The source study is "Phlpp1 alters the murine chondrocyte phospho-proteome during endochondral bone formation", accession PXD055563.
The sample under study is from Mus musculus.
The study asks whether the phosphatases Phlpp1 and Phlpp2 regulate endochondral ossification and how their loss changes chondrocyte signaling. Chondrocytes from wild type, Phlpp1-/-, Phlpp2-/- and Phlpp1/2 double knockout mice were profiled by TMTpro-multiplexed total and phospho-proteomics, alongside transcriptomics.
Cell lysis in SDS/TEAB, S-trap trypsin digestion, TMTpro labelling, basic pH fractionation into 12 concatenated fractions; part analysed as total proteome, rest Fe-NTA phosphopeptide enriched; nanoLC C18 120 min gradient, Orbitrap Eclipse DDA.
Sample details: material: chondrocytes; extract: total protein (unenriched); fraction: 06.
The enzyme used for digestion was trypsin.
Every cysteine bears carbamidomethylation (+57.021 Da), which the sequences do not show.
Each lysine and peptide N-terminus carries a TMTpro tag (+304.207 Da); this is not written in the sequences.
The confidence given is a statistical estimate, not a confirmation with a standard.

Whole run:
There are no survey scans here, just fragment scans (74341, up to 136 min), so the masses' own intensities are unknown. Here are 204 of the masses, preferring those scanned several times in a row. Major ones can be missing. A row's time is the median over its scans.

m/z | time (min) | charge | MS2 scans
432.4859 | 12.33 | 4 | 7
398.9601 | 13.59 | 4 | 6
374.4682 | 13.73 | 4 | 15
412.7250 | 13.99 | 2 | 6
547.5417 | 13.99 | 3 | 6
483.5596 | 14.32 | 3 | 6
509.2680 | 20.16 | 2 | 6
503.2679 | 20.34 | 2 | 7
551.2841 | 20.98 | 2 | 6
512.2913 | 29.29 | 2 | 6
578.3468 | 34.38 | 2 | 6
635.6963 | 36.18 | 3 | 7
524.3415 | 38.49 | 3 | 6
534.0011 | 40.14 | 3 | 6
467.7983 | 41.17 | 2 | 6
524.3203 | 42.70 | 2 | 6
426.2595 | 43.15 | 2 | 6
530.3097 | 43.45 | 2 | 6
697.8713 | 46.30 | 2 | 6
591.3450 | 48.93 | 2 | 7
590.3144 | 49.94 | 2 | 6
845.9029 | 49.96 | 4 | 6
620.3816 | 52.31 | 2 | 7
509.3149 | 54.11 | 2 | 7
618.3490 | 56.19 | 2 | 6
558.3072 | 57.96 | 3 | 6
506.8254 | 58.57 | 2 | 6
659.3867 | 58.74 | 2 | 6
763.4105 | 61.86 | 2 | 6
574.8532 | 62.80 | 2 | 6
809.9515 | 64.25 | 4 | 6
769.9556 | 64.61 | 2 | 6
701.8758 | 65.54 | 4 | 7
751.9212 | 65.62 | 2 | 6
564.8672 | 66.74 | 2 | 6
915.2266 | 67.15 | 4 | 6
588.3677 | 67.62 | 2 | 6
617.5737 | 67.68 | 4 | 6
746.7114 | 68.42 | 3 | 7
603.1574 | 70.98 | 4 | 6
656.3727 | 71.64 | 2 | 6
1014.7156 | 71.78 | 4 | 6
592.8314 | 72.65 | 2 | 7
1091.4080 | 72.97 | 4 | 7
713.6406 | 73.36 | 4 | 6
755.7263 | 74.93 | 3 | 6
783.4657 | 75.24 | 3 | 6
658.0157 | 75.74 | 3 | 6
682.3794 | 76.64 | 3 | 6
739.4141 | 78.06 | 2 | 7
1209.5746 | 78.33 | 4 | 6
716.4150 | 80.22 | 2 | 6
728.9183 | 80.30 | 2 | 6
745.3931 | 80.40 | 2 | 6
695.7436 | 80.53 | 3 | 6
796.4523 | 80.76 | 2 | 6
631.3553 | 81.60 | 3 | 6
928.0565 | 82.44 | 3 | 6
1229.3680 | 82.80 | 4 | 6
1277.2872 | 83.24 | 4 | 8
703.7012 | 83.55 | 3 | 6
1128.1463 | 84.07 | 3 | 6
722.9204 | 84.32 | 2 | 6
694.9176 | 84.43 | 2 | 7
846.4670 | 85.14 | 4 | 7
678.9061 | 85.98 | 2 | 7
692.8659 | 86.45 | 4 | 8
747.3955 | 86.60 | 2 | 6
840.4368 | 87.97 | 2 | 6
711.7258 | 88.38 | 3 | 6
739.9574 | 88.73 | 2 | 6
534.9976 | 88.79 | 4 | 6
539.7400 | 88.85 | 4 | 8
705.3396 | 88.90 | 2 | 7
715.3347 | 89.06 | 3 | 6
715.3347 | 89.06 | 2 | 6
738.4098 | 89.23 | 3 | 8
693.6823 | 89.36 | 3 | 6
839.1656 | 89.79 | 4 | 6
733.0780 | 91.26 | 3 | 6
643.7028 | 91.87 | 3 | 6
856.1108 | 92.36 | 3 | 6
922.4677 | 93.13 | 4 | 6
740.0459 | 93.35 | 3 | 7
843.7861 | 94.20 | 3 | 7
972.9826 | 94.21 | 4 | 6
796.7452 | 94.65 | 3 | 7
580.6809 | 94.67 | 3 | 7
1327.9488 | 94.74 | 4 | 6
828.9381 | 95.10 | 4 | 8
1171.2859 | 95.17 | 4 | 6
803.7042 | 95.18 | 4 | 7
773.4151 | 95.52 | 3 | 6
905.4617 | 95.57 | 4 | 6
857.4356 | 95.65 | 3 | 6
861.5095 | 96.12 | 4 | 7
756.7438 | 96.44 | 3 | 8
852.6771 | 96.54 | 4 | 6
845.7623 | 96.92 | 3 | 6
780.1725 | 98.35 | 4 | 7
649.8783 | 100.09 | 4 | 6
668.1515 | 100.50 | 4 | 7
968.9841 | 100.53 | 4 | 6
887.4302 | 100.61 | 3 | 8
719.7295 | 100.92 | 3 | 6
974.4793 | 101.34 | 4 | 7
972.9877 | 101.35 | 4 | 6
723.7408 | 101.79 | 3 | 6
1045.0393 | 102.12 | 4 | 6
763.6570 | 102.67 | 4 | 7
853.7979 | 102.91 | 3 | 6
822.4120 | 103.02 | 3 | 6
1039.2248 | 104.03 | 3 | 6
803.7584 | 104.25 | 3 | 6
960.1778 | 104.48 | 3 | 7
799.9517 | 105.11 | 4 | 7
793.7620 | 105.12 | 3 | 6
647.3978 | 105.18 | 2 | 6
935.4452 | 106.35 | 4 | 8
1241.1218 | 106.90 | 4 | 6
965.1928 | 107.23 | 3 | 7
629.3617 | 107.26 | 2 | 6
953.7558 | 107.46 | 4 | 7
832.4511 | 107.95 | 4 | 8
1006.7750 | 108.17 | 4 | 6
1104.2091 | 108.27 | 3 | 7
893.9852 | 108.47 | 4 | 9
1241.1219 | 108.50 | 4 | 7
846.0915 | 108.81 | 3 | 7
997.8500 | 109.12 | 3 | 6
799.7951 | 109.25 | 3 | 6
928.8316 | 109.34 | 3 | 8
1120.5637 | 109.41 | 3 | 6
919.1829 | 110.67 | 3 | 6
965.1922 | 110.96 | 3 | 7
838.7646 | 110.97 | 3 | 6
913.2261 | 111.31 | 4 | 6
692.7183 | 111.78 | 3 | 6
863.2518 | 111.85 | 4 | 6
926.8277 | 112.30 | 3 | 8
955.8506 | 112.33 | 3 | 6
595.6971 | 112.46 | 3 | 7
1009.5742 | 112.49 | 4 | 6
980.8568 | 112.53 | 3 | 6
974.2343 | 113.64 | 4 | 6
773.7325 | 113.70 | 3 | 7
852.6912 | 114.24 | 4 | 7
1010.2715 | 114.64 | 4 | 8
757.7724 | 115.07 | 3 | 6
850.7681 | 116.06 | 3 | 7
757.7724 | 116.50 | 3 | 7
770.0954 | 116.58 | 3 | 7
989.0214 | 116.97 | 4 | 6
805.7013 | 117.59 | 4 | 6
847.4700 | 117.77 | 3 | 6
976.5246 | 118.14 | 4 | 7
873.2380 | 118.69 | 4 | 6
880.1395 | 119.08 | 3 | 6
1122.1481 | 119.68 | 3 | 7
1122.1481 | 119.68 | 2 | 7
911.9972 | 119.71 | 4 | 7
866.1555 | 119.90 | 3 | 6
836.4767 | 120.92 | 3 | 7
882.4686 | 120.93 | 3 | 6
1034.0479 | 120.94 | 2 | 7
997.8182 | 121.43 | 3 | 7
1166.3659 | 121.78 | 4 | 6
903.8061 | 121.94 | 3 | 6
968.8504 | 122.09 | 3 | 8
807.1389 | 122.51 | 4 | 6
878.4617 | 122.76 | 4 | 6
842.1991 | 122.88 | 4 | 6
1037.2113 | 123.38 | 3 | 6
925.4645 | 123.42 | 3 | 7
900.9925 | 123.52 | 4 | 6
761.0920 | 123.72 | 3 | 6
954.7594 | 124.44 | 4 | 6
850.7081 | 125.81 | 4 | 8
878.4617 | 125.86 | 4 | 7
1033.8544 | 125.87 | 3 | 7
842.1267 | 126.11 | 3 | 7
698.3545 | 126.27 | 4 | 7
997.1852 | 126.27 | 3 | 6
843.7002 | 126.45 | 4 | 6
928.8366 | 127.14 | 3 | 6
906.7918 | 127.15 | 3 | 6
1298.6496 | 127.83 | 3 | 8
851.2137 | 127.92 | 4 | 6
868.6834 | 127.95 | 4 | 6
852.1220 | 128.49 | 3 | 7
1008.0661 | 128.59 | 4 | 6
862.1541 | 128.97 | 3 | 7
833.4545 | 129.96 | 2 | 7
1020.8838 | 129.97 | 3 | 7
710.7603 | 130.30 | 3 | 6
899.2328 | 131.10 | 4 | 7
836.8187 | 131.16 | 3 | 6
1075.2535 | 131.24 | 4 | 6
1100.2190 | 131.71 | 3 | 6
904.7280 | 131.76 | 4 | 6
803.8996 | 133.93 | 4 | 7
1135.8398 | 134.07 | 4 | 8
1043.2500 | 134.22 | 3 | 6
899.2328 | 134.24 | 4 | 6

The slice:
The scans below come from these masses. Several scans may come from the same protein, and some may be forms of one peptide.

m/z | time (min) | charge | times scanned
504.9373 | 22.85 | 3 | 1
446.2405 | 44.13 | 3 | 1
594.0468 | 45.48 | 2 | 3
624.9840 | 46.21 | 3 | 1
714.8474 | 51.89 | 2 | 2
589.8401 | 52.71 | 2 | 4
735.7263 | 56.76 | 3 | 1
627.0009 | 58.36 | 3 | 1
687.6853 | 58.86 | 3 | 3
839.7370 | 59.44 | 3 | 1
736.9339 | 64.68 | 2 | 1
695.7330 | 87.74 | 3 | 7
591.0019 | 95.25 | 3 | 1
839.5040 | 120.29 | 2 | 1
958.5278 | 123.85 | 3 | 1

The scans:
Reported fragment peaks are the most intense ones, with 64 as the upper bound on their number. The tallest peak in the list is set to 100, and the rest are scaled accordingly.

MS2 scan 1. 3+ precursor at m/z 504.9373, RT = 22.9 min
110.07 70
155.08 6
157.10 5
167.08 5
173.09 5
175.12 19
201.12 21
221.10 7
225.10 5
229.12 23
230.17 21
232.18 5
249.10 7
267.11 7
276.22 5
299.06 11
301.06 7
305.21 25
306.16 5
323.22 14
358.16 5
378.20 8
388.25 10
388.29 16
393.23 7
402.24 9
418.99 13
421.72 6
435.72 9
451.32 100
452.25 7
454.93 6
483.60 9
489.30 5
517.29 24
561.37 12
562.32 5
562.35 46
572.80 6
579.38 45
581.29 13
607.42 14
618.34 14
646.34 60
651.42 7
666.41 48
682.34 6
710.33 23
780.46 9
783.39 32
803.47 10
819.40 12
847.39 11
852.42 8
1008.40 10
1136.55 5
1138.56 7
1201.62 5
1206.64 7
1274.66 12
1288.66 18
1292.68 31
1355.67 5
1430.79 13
Candidate: M(+15.99)EEHSQK
Conf.: secure
Protein: Serine/threonine-protein kinase 10 (Stk10, O55098)
Matched peaks:
y1 451.32
y2 579.38
y3 666.41
y4 803.47
y4++ 402.24
b1 452.25
b2 581.29
b3 710.33
b4 847.39
y2-H2O 561.37
y2-NH3 562.35
y4-H2O++ 393.23
b2-CH4SO 517.29
b3-CH4SO 646.34
b4-CH4SO 783.39
a3 682.34
a4 819.40
parent-CH4SO+++ 483.60
imm H 110.07
intact tag 305.21

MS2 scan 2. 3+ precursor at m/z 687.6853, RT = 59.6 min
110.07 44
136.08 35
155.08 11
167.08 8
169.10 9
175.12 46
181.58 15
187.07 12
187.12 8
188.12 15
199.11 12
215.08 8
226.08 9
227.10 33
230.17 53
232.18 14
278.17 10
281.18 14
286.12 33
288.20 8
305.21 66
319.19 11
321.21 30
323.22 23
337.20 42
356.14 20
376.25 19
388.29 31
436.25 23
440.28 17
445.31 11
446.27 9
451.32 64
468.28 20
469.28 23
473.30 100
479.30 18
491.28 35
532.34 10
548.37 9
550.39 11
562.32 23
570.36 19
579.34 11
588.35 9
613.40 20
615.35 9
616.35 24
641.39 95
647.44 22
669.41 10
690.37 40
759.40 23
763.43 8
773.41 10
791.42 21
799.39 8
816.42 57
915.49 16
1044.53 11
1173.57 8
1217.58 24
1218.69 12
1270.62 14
Candidate: ADAQTPEEVGPSEASLR
Conf.: secure
Protein: Vacuolar ATPase assembly protein VMA22 (Vma22, Q8VE99)
Matched peaks:
y1 175.12
y2 288.20
y3++ 188.12
y4 446.27
y7 759.40
y8 816.42
y9 915.49
y10 1044.53
y11 1173.57
y12 1270.62
b1 376.25
b2 491.28
b3 562.32
b4 690.37
b5 791.42
y8-NH3 799.39
b5-H2O 773.41
a5 763.43
internal PEE 356.14
intact tag 305.21

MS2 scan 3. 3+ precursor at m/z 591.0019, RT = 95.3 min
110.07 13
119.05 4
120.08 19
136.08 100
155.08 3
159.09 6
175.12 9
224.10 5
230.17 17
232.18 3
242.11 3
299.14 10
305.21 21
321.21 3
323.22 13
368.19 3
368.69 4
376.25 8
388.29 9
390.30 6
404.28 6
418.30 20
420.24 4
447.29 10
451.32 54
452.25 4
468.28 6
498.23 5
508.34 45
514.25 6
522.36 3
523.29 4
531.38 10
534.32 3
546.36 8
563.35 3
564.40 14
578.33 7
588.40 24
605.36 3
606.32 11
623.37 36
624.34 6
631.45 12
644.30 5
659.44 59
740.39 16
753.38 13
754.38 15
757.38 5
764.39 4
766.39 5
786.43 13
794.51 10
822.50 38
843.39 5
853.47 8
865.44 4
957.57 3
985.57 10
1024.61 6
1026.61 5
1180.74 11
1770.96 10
Candidate: LLGAYYYDGK
Conf.: secure
Protein: Serine/threonine-protein kinase 10 (Stk10, O55098)
Matched peaks:
y1 451.32
y2 508.34
y3 623.37
y4 786.43
b1 418.30
b2 531.38
b3 588.40
b4 659.44
b5 822.50
b6 985.57
y3-H2O 605.36
a1 390.30
a4 631.45
a5 794.51
a6 957.57
imm Y 136.08
intact tag 305.21

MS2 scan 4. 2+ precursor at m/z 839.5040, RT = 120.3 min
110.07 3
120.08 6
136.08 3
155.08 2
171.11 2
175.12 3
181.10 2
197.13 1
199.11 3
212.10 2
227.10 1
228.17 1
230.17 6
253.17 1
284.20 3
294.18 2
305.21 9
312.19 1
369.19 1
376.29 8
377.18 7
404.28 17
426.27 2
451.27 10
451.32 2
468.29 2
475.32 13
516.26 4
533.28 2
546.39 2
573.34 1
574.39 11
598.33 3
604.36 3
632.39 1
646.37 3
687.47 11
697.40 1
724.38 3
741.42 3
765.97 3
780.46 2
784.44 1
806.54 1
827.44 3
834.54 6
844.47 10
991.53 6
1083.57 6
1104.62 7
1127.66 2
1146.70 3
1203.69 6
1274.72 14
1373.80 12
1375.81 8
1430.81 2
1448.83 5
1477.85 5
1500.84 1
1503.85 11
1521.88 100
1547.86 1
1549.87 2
Candidate: VAVLFPTLRPGGF
Conf.: secure
Protein: Sequestosome-1 (Sqstm1, Q64337)
Matched peaks:
y4 377.18
y5 533.28
y6 646.37
y8 844.47
y9 991.53
y10 1104.62
y11 1203.69
y12 1274.72
b1 404.28
b2 475.32
b3 574.39
b4 687.47
b5 834.54
y5-NH3 516.26
y8-NH3 827.44
a1 376.29
a3 546.39
a5 806.54
internal PGG 212.10
internal AVL 284.20
internal PTL-H2O 294.18
internal PTL 312.19
internal PTLR 468.29
imm F 120.08
intact tag 305.21

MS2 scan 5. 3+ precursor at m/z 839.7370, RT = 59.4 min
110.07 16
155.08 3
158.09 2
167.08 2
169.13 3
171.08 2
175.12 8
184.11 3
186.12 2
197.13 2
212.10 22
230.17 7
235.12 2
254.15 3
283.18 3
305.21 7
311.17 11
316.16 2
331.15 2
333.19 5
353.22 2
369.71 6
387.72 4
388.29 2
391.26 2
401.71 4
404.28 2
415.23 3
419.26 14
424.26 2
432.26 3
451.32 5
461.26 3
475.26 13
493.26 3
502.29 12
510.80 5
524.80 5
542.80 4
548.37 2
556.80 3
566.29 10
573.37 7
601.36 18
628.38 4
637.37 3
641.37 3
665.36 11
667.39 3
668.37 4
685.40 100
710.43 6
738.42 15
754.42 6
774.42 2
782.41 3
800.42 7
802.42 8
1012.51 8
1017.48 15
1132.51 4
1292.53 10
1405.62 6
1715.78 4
Candidate: NM(+15.99)VHPNVICDGCN(+0.98)GPVVGTR
Conf.: secure
Protein: Sequestosome-1 (Sqstm1, Q64337)
Matched peaks:
y1 175.12
y3 333.19
y4 432.26
y6 628.38
y7 685.40
y8 800.42
y10 1017.48
y11 1132.51
y12 1292.53
y13 1405.62
y16 1715.78
b1 419.26
b2 566.29
b3 665.36
b4 802.42
b4++ 401.71
b7++ 556.80
y1-NH3 158.09
y3-NH3 316.16
y4-NH3 415.23
y7-H2O 667.39
y7-NH3 668.37
y8-H2O 782.41
b2-CH4SO 502.29
b3-CH4SO 601.36
b4-CH4SO 738.42
a1 391.26
a3 637.37
a4 774.42
internal GP 155.08
internal PV-CO 169.13
internal PN-CO 184.11
internal PV 197.13
internal PN 212.10
internal HP 235.12
internal GPV 254.15
internal PNV 311.17
internal GPVV 353.22
internal PNVI 424.26
imm H 110.07
intact tag 305.21

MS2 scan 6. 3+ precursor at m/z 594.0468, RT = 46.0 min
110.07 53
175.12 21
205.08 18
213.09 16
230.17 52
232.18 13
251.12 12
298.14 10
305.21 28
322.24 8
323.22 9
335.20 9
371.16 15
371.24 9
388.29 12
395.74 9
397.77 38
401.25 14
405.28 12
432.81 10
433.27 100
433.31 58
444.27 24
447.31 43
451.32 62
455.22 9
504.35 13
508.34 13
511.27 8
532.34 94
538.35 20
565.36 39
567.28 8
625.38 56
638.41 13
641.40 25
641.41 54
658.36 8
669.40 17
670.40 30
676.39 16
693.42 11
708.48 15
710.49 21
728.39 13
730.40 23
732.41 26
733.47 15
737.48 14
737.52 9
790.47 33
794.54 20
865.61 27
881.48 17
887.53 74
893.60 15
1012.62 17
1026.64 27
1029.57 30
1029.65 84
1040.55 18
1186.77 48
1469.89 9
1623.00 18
Candidate: KGVPPQGGK
Conf.: secure
Protein: Ribosome biogenesis regulatory protein homolog (Rrs1, Q9CYH6)
Matched peaks:
y1 451.32
y2 508.34
y3 565.36
y4 693.42
y5 790.47
y5++ 395.74
y6 887.53
y6++ 444.27
b1 737.52
b2 794.54
b2++ 397.77
b3 893.60
b3++ 447.31
y1-H2O 433.31
y4-NH3 676.39
a3 865.61
intact tag 305.21

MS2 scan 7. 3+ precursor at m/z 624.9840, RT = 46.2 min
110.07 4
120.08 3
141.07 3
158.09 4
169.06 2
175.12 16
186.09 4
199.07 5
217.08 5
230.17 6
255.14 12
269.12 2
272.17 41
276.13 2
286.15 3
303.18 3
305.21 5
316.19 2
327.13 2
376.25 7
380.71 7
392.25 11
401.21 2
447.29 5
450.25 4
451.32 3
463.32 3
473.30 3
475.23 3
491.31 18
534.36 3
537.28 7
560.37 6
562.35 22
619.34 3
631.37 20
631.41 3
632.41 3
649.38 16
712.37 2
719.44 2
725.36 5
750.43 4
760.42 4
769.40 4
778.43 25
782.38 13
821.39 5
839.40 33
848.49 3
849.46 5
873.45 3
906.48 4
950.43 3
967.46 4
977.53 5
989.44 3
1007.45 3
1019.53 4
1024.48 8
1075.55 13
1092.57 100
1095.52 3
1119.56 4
Candidate: SVASEAGQGGTSSFQR
Conf.: secure
Protein: Elongator complex protein 4 (Elp4, Q9ER73)
Matched peaks:
y1 175.12
y2 303.18
y3 450.25
y4 537.28
y6 725.36
y7 782.38
y8 839.40
y9 967.46
y10 1024.48
y11 1095.52
b1 392.25
b2 491.31
b3 562.35
b4 649.38
b5 778.43
b6 849.46
b7 906.48
y1-NH3 158.09
y2-NH3 286.15
y8-H2O 821.39
y9-NH3 950.43
y9-H2O++ 475.23
y10-NH3 1007.45
b2-H2O 473.30
b4-H2O 631.37
b5-H2O 760.42
a2 463.32
a3 534.36
a5 750.43
internal GQ 186.09
internal SE-H2O 199.07
internal SE 217.08
internal FQ 276.13
imm F 120.08
intact tag 305.21

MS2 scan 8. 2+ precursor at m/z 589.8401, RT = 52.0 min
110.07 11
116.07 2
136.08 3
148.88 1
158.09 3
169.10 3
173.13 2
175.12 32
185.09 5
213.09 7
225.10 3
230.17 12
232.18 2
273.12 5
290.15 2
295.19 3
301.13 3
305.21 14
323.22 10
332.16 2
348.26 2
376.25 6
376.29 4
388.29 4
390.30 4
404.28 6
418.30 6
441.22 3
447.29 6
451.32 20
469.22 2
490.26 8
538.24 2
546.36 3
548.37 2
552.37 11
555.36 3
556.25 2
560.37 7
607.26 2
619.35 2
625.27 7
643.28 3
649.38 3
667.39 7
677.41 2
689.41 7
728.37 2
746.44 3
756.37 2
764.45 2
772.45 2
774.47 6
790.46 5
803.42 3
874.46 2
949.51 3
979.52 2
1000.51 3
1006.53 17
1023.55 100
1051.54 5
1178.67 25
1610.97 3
Candidate: AALETVDR
Conf.: secure
Protein: Serine/threonine-protein kinase mTOR (Mtor, Q9JLN9)
Matched peaks:
y1 175.12
y2 290.15
y4 490.26
y7 803.42
b1 376.25
b2 447.29
b3 560.37
b4 689.41
b5 790.46
y1-NH3 158.09
y2-NH3 273.12
b5-H2O 772.45
a1 348.26
parent 1178.67
intact tag 305.21

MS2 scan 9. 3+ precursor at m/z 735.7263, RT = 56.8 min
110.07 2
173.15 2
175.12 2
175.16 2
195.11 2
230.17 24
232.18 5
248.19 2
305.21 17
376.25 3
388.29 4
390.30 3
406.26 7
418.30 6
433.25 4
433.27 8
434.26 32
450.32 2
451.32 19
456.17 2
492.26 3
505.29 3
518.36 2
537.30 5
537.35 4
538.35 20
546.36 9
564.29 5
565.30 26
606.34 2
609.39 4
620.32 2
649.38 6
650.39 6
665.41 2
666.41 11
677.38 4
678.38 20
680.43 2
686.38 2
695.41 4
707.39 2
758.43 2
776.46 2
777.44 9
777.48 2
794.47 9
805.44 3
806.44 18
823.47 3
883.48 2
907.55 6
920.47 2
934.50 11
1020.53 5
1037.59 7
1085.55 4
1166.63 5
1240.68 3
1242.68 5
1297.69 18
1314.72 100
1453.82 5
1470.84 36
Candidate: QIPDQDENPSPAASK
Conf.: probable
Protein: Serine/threonine-protein kinase 10 (Stk10, O55098)
Matched peaks:
y1 451.32
y2 538.35
y3 609.39
y4 680.43
y5 777.48
b1 433.27
b2 546.36
b4 758.43
a2 518.36
intact tag 305.21
Apparently also in the isolation window: EMLQQSK [z=2] - b2 565.30, y3 666.41, b3 678.38, y4 794.47, b4 806.44, y5 907.55, b5 934.50

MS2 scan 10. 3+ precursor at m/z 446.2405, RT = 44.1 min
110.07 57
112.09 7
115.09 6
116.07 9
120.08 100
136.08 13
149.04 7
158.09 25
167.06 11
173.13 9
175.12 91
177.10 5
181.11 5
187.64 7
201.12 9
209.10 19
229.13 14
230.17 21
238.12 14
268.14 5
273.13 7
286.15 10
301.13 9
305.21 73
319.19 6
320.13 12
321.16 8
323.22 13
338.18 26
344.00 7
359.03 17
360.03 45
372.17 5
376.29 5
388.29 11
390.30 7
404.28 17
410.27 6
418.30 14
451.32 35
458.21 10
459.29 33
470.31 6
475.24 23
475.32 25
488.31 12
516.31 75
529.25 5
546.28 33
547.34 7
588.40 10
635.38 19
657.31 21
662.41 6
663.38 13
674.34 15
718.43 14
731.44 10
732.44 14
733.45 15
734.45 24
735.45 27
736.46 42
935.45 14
Candidate: PGGFQAHYR
Conf.: secure
Protein: Sequestosome-1 (Sqstm1, Q64337)
Matched peaks:
y1 175.12
y2 338.18
y3 475.24
y3++ 238.12
y4 546.28
y5 674.34
y8 935.45
b2 459.29
b3 516.31
b4 663.38
y1-NH3 158.09
y2-NH3 321.16
y3-NH3 458.21
y4-NH3 529.25
y5-NH3 657.31
a3 488.31
a4 635.38
internal AH-CO 181.11
internal AH 209.10
internal HY-CO 273.13
internal HY 301.13
internal AHY 372.17
imm H 110.07
imm R-NH3 112.09
imm F 120.08
imm Y 136.08
intact tag 305.21

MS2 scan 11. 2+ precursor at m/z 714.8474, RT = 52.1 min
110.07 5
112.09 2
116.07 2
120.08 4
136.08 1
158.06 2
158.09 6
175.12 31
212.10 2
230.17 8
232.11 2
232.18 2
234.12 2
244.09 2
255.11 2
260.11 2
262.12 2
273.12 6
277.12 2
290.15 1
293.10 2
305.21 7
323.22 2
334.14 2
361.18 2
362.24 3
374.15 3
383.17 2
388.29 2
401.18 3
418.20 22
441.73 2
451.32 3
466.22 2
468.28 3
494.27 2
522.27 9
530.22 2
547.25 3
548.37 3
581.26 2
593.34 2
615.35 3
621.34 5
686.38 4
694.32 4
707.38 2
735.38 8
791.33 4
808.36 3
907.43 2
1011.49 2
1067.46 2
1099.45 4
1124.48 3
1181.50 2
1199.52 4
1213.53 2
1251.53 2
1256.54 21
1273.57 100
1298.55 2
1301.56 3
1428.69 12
Candidate: GCVNFEGADR
Conf.: secure
Protein: Interferon regulatory factor 2-binding protein 1 (Irf2bp1, Q8R3Y8)
Matched peaks:
y1 175.12
y2 290.15
y3 361.18
y4 418.20
y5 547.25
y6 694.32
y7 808.36
y8 907.43
y9 1067.46
b1 362.24
b2 522.27
b3 621.34
b4 735.38
b6 1011.49
y1-NH3 158.09
y2-NH3 273.12
y4-NH3 401.18
y5-NH3 530.22
y7-NH3 791.33
a2 494.27
a3 593.34
a4 707.38
parent 1428.69
internal GAD 244.09
internal FEG 334.14
internal CVN 374.15
imm R-NH3 112.09
imm F 120.08
intact tag 305.21

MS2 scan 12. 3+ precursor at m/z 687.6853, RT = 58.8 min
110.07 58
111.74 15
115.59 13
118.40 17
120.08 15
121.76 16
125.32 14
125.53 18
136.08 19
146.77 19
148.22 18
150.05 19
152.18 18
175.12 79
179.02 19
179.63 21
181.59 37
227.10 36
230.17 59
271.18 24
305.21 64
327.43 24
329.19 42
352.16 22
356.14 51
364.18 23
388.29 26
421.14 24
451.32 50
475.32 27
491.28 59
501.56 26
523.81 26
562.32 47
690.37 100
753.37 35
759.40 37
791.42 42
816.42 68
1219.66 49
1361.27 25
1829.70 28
Same precursor as scan 2. Shared peaks include scan 2's b2, b3, b4, b5, y1, y7 and y8.
Candidate: ADAQTPEEVGPSEASLR
Conf.: probable
Protein: Vacuolar ATPase assembly protein VMA22 (Vma22, Q8VE99)
Matched peaks:
y1 175.12
y7 759.40
y8 816.42
b2 491.28
b3 562.32
b4 690.37
b5 791.42
y2-NH3 271.18
internal PEE 356.14
intact tag 305.21

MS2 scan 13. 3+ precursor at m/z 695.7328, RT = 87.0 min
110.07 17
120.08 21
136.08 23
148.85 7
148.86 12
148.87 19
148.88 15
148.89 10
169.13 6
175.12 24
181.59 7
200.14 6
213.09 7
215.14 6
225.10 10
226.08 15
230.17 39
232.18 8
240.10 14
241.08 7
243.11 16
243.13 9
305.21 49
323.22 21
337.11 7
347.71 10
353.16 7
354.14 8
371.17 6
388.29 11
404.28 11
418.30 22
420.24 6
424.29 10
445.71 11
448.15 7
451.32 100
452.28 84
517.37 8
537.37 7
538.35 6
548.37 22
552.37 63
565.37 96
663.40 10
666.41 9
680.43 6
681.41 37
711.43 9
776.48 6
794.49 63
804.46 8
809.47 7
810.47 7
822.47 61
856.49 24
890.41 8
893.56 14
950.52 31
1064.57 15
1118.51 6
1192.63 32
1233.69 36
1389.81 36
Candidate: FLEQQNQVLETK
Conf.: secure
Matched peaks:
y1 451.32
y2 552.37
y3 681.41
y4 794.49
y5 893.56
b1 452.28
b2 565.37
b4 822.47
b5 950.52
b6 1064.57
b7 1192.63
y3-H2O 663.40
y4-H2O 776.48
b4-H2O 804.46
a1 424.29
a2 537.37
a3 666.41
internal LE-CO 215.14
internal QN 243.11
internal LE 243.13
internal QQN 371.17
imm F 120.08
intact tag 305.21

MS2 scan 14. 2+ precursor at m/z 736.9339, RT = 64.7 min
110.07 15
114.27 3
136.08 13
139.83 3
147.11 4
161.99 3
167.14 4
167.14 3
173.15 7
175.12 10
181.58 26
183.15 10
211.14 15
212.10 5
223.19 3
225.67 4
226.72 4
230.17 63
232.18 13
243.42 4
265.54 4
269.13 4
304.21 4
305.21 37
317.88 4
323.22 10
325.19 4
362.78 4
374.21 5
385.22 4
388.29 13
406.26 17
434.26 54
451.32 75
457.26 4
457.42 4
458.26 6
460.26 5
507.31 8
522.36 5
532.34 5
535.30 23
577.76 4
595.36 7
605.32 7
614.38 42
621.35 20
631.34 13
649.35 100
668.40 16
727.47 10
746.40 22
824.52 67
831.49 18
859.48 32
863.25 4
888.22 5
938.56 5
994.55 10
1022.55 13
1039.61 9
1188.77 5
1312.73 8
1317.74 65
Candidate: ETNPLYK
Conf.: secure
Protein: Elongator complex protein 4 (Elp4, Q9ER73)
Matched peaks:
y1 451.32
y2 614.38
y3 727.47
y4 824.52
y5 938.56
y6 1039.61
b1 434.26
b2 535.30
b3 649.35
b4 746.40
b5 859.48
b6 1022.55
b3-H2O 631.34
a1 406.26
a2 507.31
a3 621.35
a5 831.49
a6 994.55
internal PL-CO 183.15
internal PL 211.14
internal NP 212.10
internal NPL 325.19
internal PLY 374.21
imm Y 136.08
intact tag 305.21

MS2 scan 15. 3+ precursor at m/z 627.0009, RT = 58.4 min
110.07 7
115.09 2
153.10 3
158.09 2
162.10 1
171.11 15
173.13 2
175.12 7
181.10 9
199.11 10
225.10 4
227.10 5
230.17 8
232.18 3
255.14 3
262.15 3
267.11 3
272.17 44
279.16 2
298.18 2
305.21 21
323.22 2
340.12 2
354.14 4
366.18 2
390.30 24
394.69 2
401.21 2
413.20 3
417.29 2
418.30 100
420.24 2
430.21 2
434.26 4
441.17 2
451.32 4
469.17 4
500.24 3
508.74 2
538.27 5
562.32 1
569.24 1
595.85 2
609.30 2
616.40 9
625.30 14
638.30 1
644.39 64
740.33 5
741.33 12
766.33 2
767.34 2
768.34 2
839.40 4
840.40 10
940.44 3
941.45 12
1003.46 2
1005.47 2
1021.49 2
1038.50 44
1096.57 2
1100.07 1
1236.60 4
Candidate: IPEPTPTVDSHEPR
Conf.: secure
Protein: Jupiter microtubule associated homolog 2 (Jpt2, Q6PGH2)
Matched peaks:
y1 175.12
y2 272.17
y3 401.21
y4 538.27
y5 625.30
y6 740.33
y7 839.40
y8 940.44
b1 418.30
b3 644.39
y1-NH3 158.09
y2-NH3 255.14
y11-H2O++ 609.30
a1 390.30
a3 616.40
internal PT-CO 171.11
internal PT-H2O 181.10
internal PT 199.11
internal SH 225.10
internal PE 227.10
internal HE 267.11
internal PTV 298.18
internal DSH 340.12
internal SHE 354.14
internal PTVD 413.20
internal DSHE 469.17
internal PTVDS 500.24
imm H 110.07
intact tag 305.21

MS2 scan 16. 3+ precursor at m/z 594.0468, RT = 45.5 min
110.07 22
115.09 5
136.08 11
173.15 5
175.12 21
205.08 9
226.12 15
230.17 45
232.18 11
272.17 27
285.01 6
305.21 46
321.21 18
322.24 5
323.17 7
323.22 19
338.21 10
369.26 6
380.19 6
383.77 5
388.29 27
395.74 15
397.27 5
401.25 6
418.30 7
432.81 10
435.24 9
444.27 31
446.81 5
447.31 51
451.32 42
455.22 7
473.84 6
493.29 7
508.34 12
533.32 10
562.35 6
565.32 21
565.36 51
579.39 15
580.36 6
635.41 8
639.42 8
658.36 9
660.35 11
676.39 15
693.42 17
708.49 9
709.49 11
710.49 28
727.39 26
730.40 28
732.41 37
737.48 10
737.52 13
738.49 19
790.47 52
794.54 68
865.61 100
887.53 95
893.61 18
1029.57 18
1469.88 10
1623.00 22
The same precursor as scan 6. Recurring here: scan 6's y1, y2, y3, y4, y5, y5++, y6 and y6++.
Candidate: KGVPPQGGK
Conf.: secure
Protein: Ribosome biogenesis regulatory protein homolog (Rrs1, Q9CYH6)
Matched peaks:
y1 451.32
y2 508.34
y3 565.36
y4 693.42
y5 790.47
y5++ 395.74
y6 887.53
y6++ 444.27
b1 737.52
b1++ 369.26
b2 794.54
b3 893.61
b3++ 447.31
y4-NH3 676.39
a3 865.61
internal PQ 226.12
internal PPQ 323.17
internal PPQG 380.19
intact tag 305.21

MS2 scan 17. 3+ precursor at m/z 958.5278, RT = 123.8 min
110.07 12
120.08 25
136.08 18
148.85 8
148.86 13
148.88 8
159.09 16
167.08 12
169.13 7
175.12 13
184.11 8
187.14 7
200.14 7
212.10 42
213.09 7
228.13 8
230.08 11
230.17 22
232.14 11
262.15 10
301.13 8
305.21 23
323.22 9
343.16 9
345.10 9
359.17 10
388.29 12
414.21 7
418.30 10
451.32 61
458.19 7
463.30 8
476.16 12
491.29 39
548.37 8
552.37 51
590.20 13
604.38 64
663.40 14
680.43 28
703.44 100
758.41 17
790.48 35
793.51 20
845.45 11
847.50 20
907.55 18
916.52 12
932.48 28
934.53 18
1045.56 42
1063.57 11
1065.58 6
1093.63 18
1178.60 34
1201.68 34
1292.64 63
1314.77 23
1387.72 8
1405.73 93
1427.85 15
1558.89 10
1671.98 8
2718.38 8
Candidate: WIVSGSEDNLVYIWNLQTK
Conf.: secure
Protein: WD repeat-containing protein 5 (Wdr5, P61965)
Matched peaks:
y1 451.32
y2 552.37
y3 680.43
y4 793.51
y5 907.55
y6 1093.63
b1 491.29
b2 604.38
b3 703.44
b4 790.48
b5 847.50
b6 934.53
b7 1063.57
b8 1178.60
b9 1292.64
b10 1405.73
y3-NH3 663.40
b6-H2O 916.52
b7-H2O 1045.56
b10-H2O 1387.72
a1 463.30
internal NL-CO 200.14
internal NL 228.13
internal DN 230.08
internal WN 301.13
internal DNL 343.16
internal IWN 414.21
imm Y 136.08
imm W 159.09
intact tag 305.21

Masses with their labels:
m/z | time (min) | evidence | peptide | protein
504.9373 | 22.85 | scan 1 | M(+15.99)EEHSQK | Stk10
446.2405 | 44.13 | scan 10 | PGGFQAHYR | Sqstm1
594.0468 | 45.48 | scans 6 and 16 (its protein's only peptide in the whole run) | KGVPPQGGK | Rrs1 (rests on one peptide)
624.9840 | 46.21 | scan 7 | SVASEAGQGGTSSFQR | Elp4
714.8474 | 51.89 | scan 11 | GCVNFEGADR | Irf2bp1
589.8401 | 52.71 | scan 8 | AALETVDR | Mtor
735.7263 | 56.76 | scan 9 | QIPDQDENPSPAASK | Stk10
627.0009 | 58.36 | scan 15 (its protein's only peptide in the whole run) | IPEPTPTVDSHEPR | Jpt2 (rests on one peptide)
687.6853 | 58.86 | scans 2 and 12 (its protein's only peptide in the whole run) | ADAQTPEEVGPSEASLR | Vma22 (rests on one peptide)
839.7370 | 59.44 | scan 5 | NM(+15.99)VHPNVICDGCN(+0.98)GPVVGTR | Sqstm1
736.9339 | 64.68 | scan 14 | ETNPLYK | Elp4
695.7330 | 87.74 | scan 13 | FLEQQNQVLETK | -
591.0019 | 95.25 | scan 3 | LLGAYYYDGK | Stk10
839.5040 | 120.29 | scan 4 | VAVLFPTLRPGGF | Sqstm1
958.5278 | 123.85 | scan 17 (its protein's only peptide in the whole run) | WIVSGSEDNLVYIWNLQTK | Wdr5 (rests on one peptide)

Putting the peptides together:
- Scans 1, 3 and 9: 3 peptides of Serine/threonine-protein kinase 10 (Stk10, O55098). These scans cover residues 96-105, 428-442 and 683-689 of its 966 residues.
- Scans 4, 5 and 10: 3 peptides of Sequestosome-1 (Sqstm1, Q64337). These scans cover residues 51-68 and 120-139 of its 442 residues.
- Scans 7 and 14: 2 peptides of Elongator complex protein 4 (Elp4, Q9ER73). These scans cover residues 16-31 and 334-340 of its 422 residues.